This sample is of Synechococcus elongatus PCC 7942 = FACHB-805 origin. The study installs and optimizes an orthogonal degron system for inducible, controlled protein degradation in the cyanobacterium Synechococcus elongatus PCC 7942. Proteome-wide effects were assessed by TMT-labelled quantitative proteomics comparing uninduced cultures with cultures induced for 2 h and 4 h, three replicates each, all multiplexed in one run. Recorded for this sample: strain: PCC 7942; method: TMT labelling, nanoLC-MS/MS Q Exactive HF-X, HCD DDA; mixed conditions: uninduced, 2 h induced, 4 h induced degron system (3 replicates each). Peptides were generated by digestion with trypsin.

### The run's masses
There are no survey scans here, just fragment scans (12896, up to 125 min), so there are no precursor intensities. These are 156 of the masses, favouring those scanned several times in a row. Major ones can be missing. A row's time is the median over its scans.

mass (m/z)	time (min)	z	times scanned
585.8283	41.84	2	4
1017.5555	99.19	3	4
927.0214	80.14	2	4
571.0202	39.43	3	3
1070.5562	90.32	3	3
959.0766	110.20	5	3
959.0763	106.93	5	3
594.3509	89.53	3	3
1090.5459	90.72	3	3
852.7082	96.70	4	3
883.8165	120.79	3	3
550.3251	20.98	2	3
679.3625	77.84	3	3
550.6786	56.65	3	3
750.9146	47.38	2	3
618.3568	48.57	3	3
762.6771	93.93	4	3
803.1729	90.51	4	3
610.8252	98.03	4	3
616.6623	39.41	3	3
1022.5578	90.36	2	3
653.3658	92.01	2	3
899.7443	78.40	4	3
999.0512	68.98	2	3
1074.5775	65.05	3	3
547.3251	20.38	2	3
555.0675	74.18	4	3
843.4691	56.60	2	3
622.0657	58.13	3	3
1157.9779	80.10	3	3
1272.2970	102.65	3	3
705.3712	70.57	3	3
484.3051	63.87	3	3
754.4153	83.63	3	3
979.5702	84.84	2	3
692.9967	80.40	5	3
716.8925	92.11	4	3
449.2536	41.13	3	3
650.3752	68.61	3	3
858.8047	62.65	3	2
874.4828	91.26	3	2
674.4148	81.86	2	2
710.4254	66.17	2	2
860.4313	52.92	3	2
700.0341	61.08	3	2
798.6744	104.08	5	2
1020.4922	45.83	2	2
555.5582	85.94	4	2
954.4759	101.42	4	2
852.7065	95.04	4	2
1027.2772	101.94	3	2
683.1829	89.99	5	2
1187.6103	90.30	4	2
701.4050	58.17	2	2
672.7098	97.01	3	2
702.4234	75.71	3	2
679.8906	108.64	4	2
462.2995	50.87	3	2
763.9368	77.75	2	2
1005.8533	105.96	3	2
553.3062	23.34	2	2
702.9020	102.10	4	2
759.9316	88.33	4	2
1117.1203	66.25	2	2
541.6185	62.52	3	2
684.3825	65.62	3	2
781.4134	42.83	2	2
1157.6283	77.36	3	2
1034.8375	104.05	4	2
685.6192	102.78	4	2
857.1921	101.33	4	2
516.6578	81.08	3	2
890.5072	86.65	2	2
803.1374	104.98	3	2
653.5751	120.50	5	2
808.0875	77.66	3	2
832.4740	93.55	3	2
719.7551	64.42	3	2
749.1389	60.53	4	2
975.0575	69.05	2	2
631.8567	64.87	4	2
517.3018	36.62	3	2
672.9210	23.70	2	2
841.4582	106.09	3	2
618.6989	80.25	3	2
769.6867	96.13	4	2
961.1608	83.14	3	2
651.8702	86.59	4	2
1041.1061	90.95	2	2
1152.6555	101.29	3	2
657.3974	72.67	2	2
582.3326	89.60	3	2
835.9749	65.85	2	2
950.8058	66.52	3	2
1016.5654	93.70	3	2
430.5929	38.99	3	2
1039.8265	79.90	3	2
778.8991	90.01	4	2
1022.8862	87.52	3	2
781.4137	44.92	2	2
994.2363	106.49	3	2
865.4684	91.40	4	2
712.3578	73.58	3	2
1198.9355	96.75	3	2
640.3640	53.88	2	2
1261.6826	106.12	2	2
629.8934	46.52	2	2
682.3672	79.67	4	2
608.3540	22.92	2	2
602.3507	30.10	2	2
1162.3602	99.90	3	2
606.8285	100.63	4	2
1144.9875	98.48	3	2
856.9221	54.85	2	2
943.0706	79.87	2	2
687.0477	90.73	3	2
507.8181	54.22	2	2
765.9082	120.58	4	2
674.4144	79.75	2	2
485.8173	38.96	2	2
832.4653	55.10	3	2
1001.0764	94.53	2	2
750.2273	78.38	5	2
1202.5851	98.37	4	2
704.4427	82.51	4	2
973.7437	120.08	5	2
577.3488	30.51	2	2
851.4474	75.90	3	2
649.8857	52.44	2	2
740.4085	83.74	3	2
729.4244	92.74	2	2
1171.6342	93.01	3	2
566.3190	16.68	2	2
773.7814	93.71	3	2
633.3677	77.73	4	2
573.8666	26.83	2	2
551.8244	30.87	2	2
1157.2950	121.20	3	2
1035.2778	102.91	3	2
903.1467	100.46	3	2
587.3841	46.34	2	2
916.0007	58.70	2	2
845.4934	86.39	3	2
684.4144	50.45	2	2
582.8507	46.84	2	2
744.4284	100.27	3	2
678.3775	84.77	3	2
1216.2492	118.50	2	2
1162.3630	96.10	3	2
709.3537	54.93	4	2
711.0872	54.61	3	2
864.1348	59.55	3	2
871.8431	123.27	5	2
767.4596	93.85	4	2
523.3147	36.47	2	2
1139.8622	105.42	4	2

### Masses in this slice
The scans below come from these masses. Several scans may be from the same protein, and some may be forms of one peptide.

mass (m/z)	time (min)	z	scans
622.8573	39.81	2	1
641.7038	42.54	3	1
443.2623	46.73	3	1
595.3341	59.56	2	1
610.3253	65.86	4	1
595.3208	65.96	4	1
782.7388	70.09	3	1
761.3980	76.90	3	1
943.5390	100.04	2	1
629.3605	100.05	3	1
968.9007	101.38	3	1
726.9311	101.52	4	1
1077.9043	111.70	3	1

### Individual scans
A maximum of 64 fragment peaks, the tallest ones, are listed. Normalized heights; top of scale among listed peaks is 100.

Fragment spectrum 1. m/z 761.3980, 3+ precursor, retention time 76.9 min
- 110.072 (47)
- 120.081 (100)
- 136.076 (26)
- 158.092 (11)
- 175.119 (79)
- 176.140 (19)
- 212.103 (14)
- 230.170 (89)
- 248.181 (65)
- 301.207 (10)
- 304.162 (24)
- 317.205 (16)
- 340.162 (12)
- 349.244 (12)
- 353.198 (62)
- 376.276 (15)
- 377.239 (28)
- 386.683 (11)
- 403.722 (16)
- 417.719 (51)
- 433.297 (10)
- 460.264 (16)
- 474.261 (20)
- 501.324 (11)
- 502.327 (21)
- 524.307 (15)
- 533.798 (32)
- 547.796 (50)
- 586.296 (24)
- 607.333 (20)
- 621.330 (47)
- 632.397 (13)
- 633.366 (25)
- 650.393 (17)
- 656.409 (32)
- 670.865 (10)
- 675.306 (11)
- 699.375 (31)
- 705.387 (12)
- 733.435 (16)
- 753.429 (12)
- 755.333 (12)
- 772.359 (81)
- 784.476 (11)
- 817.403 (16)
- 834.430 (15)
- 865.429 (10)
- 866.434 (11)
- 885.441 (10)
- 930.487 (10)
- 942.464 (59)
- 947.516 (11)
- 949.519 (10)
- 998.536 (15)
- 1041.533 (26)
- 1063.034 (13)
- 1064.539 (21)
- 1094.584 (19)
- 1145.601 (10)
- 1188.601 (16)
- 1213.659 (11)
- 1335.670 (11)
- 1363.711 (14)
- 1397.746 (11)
Proposed peptides:
- [TMT6plex]-GRFDEIFFVGLPNQEER, 0.99
Assigned peaks: imm(F) = 120.081 | cleaved tag = 230.170 | y6+ = 772.359 | y1+ = 175.119 | b4++ = 353.198 | y8+ = 942.464 | b5++ = 417.719 | b7++ = 547.796 | b8++ = 621.330 | b10++ = 699.375 | y9+ = 1041.533 | y10-NH3++ = 586.296 | y2+ = 304.162 | b6++ = 474.261 | b7+ = 1094.584 | y10+ = 1188.601 | b5-NH3+ = 817.403 | b5+ = 834.430 | int(PN) = 212.103 | y6-NH3+ = 755.333 | int(PNQ) = 340.162 | b4+ = 705.387 | b6+ = 947.516 | y11+ = 1335.670 | y6++ = 386.683 | b10+ = 1397.746 | y1-NH3+ = 158.092 | y5+ = 675.306 | b6-NH3+ = 930.487 | b9++ = 670.865 | y7+ = 885.441

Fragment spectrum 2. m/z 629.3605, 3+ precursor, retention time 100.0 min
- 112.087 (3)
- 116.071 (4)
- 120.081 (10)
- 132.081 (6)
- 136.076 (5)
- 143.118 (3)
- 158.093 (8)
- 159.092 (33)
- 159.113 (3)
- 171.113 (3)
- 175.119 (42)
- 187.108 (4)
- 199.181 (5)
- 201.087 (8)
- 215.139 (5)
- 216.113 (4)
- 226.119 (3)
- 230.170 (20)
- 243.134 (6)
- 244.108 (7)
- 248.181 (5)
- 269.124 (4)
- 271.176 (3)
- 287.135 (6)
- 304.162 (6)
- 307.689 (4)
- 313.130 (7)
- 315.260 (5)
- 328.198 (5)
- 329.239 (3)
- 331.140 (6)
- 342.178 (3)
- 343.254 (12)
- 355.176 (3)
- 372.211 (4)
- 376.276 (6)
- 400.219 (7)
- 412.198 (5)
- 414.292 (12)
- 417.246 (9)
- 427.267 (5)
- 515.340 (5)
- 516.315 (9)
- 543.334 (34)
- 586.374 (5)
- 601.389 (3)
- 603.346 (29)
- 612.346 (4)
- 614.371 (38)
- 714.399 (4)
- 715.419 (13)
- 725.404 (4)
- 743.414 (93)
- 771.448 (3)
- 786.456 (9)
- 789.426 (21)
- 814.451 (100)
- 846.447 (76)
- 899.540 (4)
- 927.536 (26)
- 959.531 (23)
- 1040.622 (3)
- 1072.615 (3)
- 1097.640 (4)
Proposed peptides:
- [TMT6plex]-LAEAEALLGWSVLER, 0.99
Assigned peaks: b6+ = 814.451 | b5+ = 743.414 | y7+ = 846.447 | y1+ = 175.119 | b4+ = 614.371 | b3+ = 543.334 | imm(W) = 159.092 | y5+ = 603.346 | b7+ = 927.536 | y8+ = 959.531 | y6+ = 789.426 | cleaved tag = 230.170 | a5+ = 715.419 | b1+ = 343.254 | b2+ = 414.292 | a6+ = 786.456 | y3+ = 417.246 | y4+ = 516.315 | y1-NH3+ = 158.093 | int(AE) = 201.087 | y3-NH3+ = 400.219 | int(GW) = 244.108 | int(GWS-H2O) = 313.130 | int(GWS) = 331.140 | y2+ = 304.162 | y2-NH3+ = 287.135 | int(LE) = 243.134 | a1+ = 315.260 | a3+ = 515.340 | int(LE-CO) = 215.139 | a4+ = 586.374 | int(GW-CO) = 216.113 | b9+ = 1097.640 | int(SV) = 187.108 | a7+ = 899.540 | b5-H2O+ = 725.404 | int(LG-CO) = 143.118 | int(LG) = 171.113 | int(SV-CO) = 159.113 | imm(R-NH3) = 112.087 | b8+ = 1040.622 | y9+ = 1072.615

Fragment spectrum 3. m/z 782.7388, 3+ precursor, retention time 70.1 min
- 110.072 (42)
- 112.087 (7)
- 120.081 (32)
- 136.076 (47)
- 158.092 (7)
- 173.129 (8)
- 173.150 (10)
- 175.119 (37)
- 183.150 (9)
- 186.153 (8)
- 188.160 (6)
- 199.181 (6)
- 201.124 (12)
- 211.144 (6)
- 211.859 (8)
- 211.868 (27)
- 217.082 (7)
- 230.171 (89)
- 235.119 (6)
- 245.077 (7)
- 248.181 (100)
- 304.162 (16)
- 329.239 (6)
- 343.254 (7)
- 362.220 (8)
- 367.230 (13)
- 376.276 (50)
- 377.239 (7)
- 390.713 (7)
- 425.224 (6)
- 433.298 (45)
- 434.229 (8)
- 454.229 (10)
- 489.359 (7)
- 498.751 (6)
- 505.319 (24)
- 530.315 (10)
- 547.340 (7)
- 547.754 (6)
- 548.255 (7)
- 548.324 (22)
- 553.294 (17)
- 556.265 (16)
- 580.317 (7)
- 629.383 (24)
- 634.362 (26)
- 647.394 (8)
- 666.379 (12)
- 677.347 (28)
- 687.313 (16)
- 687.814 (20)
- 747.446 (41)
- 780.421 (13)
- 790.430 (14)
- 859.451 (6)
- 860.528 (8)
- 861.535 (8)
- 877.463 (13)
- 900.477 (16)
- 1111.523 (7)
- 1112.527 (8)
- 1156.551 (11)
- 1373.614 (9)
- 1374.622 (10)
Proposed peptides:
- [TMT6plex]-HGELNSEDFDLILEEK[TMT6plex], 0.90
Assigned peaks: cleaved tag = 230.171 | y1+ = 376.276 | imm(H) = 110.072 | y4+ = 747.446 | imm(F) = 120.081 | y3+ = 634.362 | y2+ = 505.319 | b10++ isotope = 687.814 | b3+ = 553.294 | b8++ = 556.265 | b10++ = 687.313 | b5+ = 780.421 | b1+ = 367.230 | b4+ = 666.379 | b10+ isotope = 1374.622 | b10+ = 1373.614 | y5+ isotope = 861.535 | y5+ = 860.528 | b8+ isotope = 1112.527 | b6++ = 434.229 | b8-NH3++ isotope = 548.255 | b8+ = 1111.523 | b5++ = 390.713 | b6-H2O++ = 425.224 | b7++ = 498.751 | b8-NH3++ = 547.754

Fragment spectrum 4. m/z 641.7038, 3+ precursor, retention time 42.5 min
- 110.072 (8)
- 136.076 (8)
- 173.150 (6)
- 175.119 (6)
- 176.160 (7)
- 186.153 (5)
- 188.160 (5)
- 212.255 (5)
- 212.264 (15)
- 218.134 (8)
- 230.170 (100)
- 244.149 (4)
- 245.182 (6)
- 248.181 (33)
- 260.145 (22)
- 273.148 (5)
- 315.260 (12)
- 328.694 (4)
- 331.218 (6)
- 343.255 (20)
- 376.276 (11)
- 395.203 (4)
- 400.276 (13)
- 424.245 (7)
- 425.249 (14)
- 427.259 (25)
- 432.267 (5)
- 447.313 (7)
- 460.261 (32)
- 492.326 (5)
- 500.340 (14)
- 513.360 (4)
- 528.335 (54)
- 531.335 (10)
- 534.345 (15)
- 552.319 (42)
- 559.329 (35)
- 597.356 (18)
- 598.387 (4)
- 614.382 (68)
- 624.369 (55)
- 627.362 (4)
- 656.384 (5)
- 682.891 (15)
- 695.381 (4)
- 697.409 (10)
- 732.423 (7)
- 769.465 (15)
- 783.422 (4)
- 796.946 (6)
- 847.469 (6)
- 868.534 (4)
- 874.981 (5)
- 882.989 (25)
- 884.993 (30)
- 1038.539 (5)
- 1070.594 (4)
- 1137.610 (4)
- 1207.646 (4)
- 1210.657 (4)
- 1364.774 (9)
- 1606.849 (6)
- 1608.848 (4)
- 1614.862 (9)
Proposed peptides:
- [TMT6plex]-TEVPIVSDRYSAK[TMT6plex], 0.99
Assigned peaks: cleaved tag = 230.170 | b3+ = 559.329 | b2+ = 460.261 | y5++ = 427.259 | y10++ = 682.891 | b5+ = 769.465 | y3+ = 534.345 | y1+ = 376.276 | y4+ = 697.409 | a3+ = 531.335 | y10+ = 1364.774 | imm(Y) = 136.076 | y2+ = 447.313 | y11++ = 732.423 | b1+ = 331.218 | y12++ = 796.946 | y7-NH3+ = 1038.539 | b4+ = 656.384 | a2+ = 432.267 | y8-NH3+ = 1137.610 | b10++ = 695.381 | b6+ = 868.534 | b8+ = 1070.594

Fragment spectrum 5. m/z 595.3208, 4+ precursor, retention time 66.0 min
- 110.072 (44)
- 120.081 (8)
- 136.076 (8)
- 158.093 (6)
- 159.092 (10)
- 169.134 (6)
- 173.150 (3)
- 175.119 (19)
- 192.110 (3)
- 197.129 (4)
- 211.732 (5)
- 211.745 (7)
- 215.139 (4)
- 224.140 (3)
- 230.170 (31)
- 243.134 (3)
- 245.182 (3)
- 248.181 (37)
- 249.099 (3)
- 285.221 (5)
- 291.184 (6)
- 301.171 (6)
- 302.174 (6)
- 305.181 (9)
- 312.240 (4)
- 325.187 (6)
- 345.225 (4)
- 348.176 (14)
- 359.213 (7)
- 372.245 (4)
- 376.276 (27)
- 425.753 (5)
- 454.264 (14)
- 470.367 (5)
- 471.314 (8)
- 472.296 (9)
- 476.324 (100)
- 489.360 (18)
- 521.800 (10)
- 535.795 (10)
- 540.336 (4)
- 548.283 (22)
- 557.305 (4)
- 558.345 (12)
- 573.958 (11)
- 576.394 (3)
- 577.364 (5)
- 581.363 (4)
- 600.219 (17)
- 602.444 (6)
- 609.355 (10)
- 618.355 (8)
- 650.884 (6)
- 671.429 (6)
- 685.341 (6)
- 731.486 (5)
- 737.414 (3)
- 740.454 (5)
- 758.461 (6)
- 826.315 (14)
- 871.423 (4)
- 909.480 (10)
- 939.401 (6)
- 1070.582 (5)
Proposed peptides:
- [TMT6plex]-ELHLQGYPVQIWHPFER, 0.99
Assigned peaks: imm(H) = 110.072 | cleaved tag = 230.170 | y4+ = 548.283 | y1+ = 175.119 | b6++ = 454.264 | b7++ = 535.795 | imm(W) = 159.092 | b3+ = 609.355 | b3++ = 305.181 | b2+ = 472.296 | imm(Y) = 136.076 | imm(F) = 120.081 | b1+ = 359.213 | int(PVQ) = 325.187 | y5+ = 685.341 | y1-NH3+ = 158.093 | b7+ = 1070.582 | b5++ = 425.753 | y6+ = 871.423 | a3+ = 581.363

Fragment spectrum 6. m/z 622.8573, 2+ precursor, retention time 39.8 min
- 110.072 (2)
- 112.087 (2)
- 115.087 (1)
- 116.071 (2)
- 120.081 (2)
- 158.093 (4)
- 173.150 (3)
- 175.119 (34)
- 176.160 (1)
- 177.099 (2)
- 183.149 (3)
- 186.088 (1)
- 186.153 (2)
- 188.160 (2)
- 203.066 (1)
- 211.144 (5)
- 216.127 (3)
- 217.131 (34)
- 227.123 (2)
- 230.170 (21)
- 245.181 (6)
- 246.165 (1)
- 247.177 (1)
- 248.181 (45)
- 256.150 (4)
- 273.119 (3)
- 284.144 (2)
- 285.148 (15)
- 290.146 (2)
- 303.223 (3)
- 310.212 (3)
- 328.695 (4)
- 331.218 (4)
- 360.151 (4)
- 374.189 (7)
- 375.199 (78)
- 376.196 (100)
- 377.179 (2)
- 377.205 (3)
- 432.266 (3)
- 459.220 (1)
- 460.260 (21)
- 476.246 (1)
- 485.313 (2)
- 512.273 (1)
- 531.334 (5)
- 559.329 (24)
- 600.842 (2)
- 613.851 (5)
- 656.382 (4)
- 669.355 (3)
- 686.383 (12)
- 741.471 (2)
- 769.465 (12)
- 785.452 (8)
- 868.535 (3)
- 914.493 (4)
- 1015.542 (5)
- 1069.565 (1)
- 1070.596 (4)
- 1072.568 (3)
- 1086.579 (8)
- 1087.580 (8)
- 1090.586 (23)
Against scan 4, the neutral mass is about 678.39 Da lighter. Shared peaks include that scan's b1+, b2+, b3+, b4+, b5+, b6+ and b8+. Moved by the same mass: that scan's y10+ to 686.383 (y6+ here).
Proposed peptides:
- [TMT6plex]-TEVPIVSDR, 0.99
Assigned peaks: y1+ = 175.119 | b3+ = 559.329 | b2+ = 460.260 | cleaved tag = 230.170 | b5+ = 769.465 | y6+ = 686.383 | y7+ = 785.452 | a3+ = 531.334 | precursor-H2O++ = 613.851 | y8+ = 914.493 | y1-NH3+ = 158.093 | b1+ = 331.218 | y3-NH3+ = 360.151 | b4+ = 656.382 | b8+ = 1070.596 | int(VPI) = 310.212 | a2+ = 432.266 | b6+ = 868.535 | y2-NH3+ = 273.119 | a1+ = 303.223 | y6-NH3+ = 669.355 | a5+ = 741.471 | imm(R-NH3) = 112.087 | y2+ = 290.146 | y3+ = 377.179 | y4-NH3+ = 459.220 | y4+ = 476.246 | int(PIVSD) = 512.273

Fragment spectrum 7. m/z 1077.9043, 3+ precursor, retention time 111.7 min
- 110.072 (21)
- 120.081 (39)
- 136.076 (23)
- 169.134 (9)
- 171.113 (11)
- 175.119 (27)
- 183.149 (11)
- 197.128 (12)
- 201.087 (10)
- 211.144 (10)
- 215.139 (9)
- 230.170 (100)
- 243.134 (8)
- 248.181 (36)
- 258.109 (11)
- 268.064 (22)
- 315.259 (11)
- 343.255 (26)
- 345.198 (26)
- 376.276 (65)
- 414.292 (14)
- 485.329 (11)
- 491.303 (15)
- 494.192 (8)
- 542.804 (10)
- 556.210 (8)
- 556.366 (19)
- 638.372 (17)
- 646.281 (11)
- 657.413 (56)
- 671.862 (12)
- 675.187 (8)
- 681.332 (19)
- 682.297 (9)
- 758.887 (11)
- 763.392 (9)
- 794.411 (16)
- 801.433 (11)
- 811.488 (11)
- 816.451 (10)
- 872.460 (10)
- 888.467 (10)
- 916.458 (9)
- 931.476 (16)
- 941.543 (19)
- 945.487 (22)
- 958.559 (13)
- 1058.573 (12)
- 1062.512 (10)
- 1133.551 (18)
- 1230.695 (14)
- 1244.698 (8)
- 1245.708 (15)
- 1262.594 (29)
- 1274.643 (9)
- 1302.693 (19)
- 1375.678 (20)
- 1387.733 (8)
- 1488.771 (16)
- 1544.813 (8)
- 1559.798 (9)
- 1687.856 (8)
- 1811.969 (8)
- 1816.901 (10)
Proposed peptides:
- [TMT6plex]-LAAATPGFSGAEIEQALIEAMHLGFSQSR, 0.90
Assigned peaks: cleaved tag = 230.170 | b5+ = 657.413 | imm(F) = 120.081 | y11+ = 1262.594 | y1+ = 175.119 | b1+ = 343.255 | imm(H) = 110.072 | y12+ = 1375.678 | y6+ = 681.332 | b12+ = 1302.693 | b4+ = 556.366 | y10+ = 1133.551 | y8+ = 931.476 | y13+ = 1488.771 | y7+ = 794.411 | b2+ = 414.292 | b8+ = 958.559 | b7+ = 811.488 | int(EQ) = 258.109 | b3+ = 485.329 | int(LG) = 171.113 | a1+ = 315.259 | y16+ = 1816.901 | int(AE) = 201.087 | y9+ = 1062.512 | y26+++ = 916.458 | int(EI-CO) = 215.139 | y14+ = 1559.798 | int(EI) = 243.134 | b14+ = 1544.813 | y15+ = 1687.856

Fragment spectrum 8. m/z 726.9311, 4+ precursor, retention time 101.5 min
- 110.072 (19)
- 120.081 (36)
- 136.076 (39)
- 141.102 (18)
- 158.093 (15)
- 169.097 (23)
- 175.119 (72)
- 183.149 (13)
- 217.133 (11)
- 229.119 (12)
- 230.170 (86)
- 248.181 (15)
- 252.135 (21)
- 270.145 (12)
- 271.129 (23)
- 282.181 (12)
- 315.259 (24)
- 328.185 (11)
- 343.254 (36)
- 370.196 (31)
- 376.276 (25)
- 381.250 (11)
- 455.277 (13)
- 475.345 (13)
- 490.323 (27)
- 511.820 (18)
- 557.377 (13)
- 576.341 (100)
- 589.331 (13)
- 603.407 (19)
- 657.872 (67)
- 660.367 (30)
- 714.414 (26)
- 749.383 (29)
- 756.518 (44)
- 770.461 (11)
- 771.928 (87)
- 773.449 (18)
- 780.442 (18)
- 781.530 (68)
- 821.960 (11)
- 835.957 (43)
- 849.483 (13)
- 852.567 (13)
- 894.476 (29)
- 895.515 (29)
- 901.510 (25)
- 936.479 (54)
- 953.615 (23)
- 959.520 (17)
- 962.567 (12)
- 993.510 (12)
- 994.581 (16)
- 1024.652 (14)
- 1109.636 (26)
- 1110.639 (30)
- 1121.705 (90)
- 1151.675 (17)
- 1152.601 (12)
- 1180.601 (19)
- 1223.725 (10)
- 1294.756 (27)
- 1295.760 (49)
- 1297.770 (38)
Proposed peptides:
- [TMT6plex]-RNPLQALEYLDQLPATAPALVILR, 0.99
Assigned peaks: b8++ = 576.341 | y11+ = 1121.705 | b11++ = 771.928 | cleaved tag = 230.170 | y1+ = 175.119 | y7+ = 781.530 | b9++ = 657.872 | b12++ = 835.957 | imm(Y) = 136.076 | b10++ = 714.414 | y9+ = 953.615 | int(PAT-H2O) = 252.135 | b7++ = 511.820 | b8+ = 1151.675 | y1-NH3+ = 158.093 | y10+ = 1024.652 | y8+ = 852.567 | b6++ = 455.277 | int(LPA) = 282.181 | int(PAT) = 270.145 | int(PALV) = 381.250
Probably mixed in: [TMT6plex]-LFIYEVIGLR, charge 2, m/z 726.45; its peaks: b2+ = 490.323 | y5+ = 557.377 | b3+ = 603.407 | y7+ = 849.483 | b5+ = 895.515 | y8+ = 962.567 | b6+ = 994.581 | y9+ = 1109.636

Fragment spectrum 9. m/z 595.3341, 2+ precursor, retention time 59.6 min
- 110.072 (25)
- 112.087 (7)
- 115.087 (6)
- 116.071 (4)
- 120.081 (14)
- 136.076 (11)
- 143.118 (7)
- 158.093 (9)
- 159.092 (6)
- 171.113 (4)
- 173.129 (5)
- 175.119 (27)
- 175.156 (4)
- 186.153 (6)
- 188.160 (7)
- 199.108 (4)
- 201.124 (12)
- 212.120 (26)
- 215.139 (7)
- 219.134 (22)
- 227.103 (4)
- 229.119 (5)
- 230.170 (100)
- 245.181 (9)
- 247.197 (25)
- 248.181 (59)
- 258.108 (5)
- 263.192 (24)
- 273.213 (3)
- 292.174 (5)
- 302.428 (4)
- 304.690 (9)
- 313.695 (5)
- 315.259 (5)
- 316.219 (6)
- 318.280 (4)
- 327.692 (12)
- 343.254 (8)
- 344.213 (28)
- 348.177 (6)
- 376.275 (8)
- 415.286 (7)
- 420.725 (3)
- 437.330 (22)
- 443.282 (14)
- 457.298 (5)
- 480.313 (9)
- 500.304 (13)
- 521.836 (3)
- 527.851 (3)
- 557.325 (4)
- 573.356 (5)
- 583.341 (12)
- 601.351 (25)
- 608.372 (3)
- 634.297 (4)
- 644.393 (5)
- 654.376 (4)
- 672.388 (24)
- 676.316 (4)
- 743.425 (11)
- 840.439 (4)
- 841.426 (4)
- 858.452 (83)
Proposed peptides:
- [TMT6plex]-NVGTAADLTV, 0.99
Assigned peaks: cleaved tag = 230.170 | b7+ = 858.452 | b1+ = 344.213 | b4+ = 601.351 | b5+ = 672.388 | y2+ = 219.134 | b2+ = 443.282 | b3+ = 500.304 | b4-H2O+ = 583.341 | y2-H2O+ = 201.124 | b6+ = 743.425 | a2+ = 415.286 | a1+ = 316.219 | int(AAD) = 258.108 | a4+ = 573.356 | a5+ = 644.393 | b5-H2O+ = 654.376 | b7-NH3+ = 841.426 | b7-H2O+ = 840.439

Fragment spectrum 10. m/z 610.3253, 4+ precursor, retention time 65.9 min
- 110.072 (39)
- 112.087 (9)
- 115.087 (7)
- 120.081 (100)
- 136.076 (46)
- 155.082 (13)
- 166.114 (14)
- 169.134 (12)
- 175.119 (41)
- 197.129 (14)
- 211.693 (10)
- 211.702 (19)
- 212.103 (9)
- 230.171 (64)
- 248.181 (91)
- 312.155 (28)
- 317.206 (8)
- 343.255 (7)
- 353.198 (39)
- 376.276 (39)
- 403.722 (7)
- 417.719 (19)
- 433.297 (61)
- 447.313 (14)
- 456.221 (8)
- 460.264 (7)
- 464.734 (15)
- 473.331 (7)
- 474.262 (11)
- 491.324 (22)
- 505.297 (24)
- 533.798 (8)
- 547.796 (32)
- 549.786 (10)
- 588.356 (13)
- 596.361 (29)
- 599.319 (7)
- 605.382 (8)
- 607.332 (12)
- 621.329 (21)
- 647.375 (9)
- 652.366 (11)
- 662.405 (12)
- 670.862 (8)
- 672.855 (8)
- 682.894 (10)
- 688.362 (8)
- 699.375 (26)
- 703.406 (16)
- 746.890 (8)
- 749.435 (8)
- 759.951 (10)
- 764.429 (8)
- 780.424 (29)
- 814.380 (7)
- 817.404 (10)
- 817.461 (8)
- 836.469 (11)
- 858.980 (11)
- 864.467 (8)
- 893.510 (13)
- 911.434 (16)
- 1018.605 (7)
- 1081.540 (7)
Relative to scan 1, this peptide measures about 156.10 Da heavier. Shared peaks include that scan's b4++, b5++, b6++, b7++, b8++, b9++, b10++ and y1+. Shifted by that mass, divided by the ion's charge: scan 1's y2+ to 460.264 (y3+ here), y6++ to 464.734 (y7++ here).
Proposed peptides:
- [TMT6plex]-GRFDEIFFVGLPNQEERR, 0.99
Assigned peaks: imm(F) = 120.081 | cleaved tag = 230.171 | y1+ = 175.119 | b4++ = 353.198 | b7++ = 547.796 | b10++ = 699.375 | b8++ = 621.329 | b5++ = 417.719 | y7-NH3+ = 911.434 | y7++ = 464.734 | y2++ = 166.114 | b6++ = 474.262 | y9++ = 549.786 | b5-NH3+ = 817.404 | imm(R-NH3) = 112.087 | b9++ = 670.862 | y11++ = 672.855 | b4-NH3+ = 688.362 | y7-NH3++ = 456.221 | y6-NH3+ = 814.380 | y9-NH3+ = 1081.540 | y3+ = 460.264 | y10++ = 599.319
Probably mixed in: [TMT6plex]-FQFQIVSSGGTAK[TMT6plex], charge 3, m/z 610.02; its peaks: y1+ = 376.276 | y2+ = 447.313 | b2+ = 505.297 | y4+ = 605.382 | b3+ = 652.366 | y5+ = 662.405 | y6+ = 749.435 | b4+ = 780.424 | y7+ = 836.469 | b5+ = 893.510

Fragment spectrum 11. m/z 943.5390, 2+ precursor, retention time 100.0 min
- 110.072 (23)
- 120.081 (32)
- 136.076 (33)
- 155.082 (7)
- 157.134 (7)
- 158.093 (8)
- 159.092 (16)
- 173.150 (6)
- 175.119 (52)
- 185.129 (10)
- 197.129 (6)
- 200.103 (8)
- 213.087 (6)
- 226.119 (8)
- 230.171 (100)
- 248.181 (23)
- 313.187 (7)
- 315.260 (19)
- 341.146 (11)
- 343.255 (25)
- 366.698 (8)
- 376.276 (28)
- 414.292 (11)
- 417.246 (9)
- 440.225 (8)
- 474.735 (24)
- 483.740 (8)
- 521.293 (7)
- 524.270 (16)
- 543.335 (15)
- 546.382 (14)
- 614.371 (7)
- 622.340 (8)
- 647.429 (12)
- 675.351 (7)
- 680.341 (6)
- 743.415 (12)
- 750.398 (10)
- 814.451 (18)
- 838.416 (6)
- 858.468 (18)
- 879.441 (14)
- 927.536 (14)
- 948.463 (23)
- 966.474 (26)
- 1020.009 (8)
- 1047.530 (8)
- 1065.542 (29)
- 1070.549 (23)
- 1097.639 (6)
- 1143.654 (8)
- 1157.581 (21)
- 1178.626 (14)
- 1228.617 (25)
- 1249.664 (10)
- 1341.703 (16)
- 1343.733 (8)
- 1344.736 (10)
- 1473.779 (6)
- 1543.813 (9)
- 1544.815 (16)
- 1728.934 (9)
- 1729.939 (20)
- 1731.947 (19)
The same neutral mass as scan 2, in a different charge state and at about the same time. The peaks in common include scan 2's b3+, b4+, b5+, b6+, b7+, b9+, y1+ and y3+.
Proposed peptides:
- [TMT6plex]-LAEAEALLGWSVLER, 0.99
Assigned peaks: cleaved tag = 230.171 | y1+ = 175.119 | b1+ = 343.255 | a1+ = 315.260 | b6+ = 814.451 | imm(W) = 159.092 | y14+ isotope = 1544.815 | b3+ = 543.335 | b7+ = 927.536 | b5+ = 743.415 | b2+ = 414.292 | y12+ isotope = 1344.736 | y14+ = 1543.813 | y3+ = 417.246 | y10+ = 1143.654 | y1-NH3+ = 158.093 | y12+ = 1343.733 | b4+ = 614.371 | b9+ = 1097.639
Probably mixed in: [TMT6plex]-YQTQESVLAQLLASPDQIAELER, charge 3, m/z 944.51; its peaks: b2+ = 521.293 | b3+ = 622.340 | b4+ = 750.398 | y7+ = 858.468 | b5+ = 879.441 | b6+ = 966.474 | b7+ = 1065.542 | y9+ = 1070.549 | y10+ = 1157.581 | b8+ = 1178.626 | y11+ = 1228.617 | b9+ = 1249.664 | y12+ = 1341.703

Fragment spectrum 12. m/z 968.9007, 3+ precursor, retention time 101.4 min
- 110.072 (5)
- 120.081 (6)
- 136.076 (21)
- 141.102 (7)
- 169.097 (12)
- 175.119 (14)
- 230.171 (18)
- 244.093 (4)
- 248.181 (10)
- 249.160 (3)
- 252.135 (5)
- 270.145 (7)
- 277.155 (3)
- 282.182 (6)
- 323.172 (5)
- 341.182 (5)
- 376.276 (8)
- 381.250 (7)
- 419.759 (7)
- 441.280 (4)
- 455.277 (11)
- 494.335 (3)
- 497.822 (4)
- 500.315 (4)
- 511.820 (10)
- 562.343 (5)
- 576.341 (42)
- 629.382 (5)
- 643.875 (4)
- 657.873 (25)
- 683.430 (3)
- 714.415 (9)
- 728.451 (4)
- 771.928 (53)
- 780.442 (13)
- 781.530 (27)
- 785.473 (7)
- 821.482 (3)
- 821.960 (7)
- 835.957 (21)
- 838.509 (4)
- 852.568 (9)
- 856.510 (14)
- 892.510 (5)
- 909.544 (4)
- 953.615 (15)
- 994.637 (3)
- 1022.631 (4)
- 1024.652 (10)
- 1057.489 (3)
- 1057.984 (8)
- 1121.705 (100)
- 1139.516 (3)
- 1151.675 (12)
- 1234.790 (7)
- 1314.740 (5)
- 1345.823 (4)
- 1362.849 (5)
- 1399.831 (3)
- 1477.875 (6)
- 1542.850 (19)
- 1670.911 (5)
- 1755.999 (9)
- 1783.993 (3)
Same neutral mass as scan 8, in a different charge state and at about the same time. The peaks in common include that scan's b11++, b12++, y1+, y7+, y8+, y9+, y10+ and y11+.
Proposed peptides:
- [TMT6plex]-RNPLQALEYLDQLPATAPALVILR, 0.99
Assigned peaks: y11+ = 1121.705 | b11++ = 771.928 | b8++ = 576.341 | y7+ = 781.530 | b9++ = 657.873 | b12++ = 835.957 | imm(Y) = 136.076 | b11+ = 1542.850 | cleaved tag = 230.171 | y9+ = 953.615 | y1+ = 175.119 | b8+ = 1151.675 | int(PA) = 169.097 | b6++ = 455.277 | y10+ = 1024.652 | b7++ = 511.820 | a13+ = 1755.999 | y8+ = 852.568 | b10++ = 714.415 | y12+ = 1234.790 | int(PA-CO) = 141.102 | b5++ = 419.759 | int(PALV) = 381.250 | int(PAT) = 270.145 | int(LPA) = 282.182 | y14+ = 1477.875 | b12+ = 1670.911 | int(PAT-H2O) = 252.135 | b9+ = 1314.740 | int(PATA) = 341.182 | y13+ = 1362.849 | b2+ = 500.315 | b6+ = 909.544 | int(DQ) = 244.093 | b5+ = 838.509 | y13-NH3+ = 1345.823 | b7+ = 1022.631 | int(PALVI) = 494.335 | a7+ = 994.637 | int(YL-CO) = 249.160 | int(YL) = 277.155 | b5-NH3+ = 821.482 | b13+ = 1783.993

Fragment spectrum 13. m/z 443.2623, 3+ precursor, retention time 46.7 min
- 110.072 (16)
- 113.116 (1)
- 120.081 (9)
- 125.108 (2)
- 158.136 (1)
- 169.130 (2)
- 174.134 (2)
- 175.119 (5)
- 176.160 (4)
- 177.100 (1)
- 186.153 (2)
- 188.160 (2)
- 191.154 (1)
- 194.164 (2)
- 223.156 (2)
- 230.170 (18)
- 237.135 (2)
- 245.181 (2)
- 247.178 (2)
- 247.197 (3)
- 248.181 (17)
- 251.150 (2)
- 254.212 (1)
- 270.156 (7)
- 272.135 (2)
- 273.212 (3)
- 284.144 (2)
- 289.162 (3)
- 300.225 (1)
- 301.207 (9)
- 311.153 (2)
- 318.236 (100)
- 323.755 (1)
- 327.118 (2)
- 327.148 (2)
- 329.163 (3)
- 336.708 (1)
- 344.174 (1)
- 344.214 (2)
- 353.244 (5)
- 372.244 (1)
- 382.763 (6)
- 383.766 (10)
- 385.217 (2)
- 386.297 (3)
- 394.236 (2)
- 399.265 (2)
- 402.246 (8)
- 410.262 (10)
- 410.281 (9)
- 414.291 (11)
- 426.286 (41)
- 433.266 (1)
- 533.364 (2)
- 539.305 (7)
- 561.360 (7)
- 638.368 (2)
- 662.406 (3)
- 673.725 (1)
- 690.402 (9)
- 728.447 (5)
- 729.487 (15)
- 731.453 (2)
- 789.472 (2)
Proposed peptides:
- [TMT6plex]-AIFEVHLNR, 0.99
Assigned peaks: cleaved tag = 230.170 | imm(H) = 110.072 | b2+ = 414.291 | b4+ = 690.402 | imm(F) = 120.081 | b1+ = 301.207 | y3+ = 402.246 | b3+ = 561.360 | y4++ = 270.156 | y4+ = 539.305 | y1+ = 175.119 | a4+ = 662.406 | a2+ = 386.297 | a1+ = 273.212 | y2+ = 289.162 | y2-NH3+ = 272.135 | y5+ = 638.368 | a3+ = 533.364 | b5+ = 789.472 | y3-NH3+ = 385.217

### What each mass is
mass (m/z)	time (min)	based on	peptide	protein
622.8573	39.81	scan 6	[TMT6plex]-TEVPIVSDR	psbE
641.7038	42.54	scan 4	[TMT6plex]-TEVPIVSDRYSAK[TMT6plex]	psbE
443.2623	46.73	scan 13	[TMT6plex]-AIFEVHLNR	Uncharacterized AAA domain-containing protein ycf46 (Q31MR9)
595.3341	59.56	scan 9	[TMT6plex]-NVGTAADLTV	Malonyl CoA-acyl carrier protein transacylase (Q31N83)
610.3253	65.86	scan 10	[TMT6plex]-GRFDEIFFVGLPNQEERR	Uncharacterized AAA domain-containing protein ycf46 (Q31MR9)
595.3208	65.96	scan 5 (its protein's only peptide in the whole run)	[TMT6plex]-ELHLQGYPVQIWHPFER	nnrE (rests on one peptide)
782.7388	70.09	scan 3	[TMT6plex]-HGELNSEDFDLILEEK[TMT6plex]	Uncharacterized AAA domain-containing protein ycf46 (Q31MR9)
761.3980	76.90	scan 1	[TMT6plex]-GRFDEIFFVGLPNQEER	Uncharacterized AAA domain-containing protein ycf46 (Q31MR9)
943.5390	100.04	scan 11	[TMT6plex]-LAEAEALLGWSVLER	Malonyl CoA-acyl carrier protein transacylase (Q31N83)
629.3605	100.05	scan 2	[TMT6plex]-LAEAEALLGWSVLER	Malonyl CoA-acyl carrier protein transacylase (Q31N83)
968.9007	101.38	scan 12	[TMT6plex]-RNPLQALEYLDQLPATAPALVILR	Uncharacterized AAA domain-containing protein ycf46 (Q31MR9)
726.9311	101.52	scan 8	[TMT6plex]-RNPLQALEYLDQLPATAPALVILR	Uncharacterized AAA domain-containing protein ycf46 (Q31MR9)
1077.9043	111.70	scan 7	[TMT6plex]-LAAATPGFSGAEIEQALIEAMHLGFSQSR	Uncharacterized AAA domain-containing protein ycf46 (Q31MR9)

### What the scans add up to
- Scans 1, 3, 7, 8, 10, 12 and 13: 6 peptides of Uncharacterized AAA domain-containing protein ycf46 (Synpcc7942_1620, Q31MR9). These scans cover residues 66-89, 194-209, 382-408 and 422-450 of its 501 residues.
- Scans 2, 9 and 11: 2 peptides of Malonyl CoA-acyl carrier protein transacylase (Synpcc7942_1456, Q31N83). These scans cover residues 32-46 and 284-293 of its 293 residues.
- Scans 4 and 6: 2 peptides of Cytochrome b559 subunit alpha (psbE, Q8KPP3). These scans cover residues 62-74 of its 83 residues.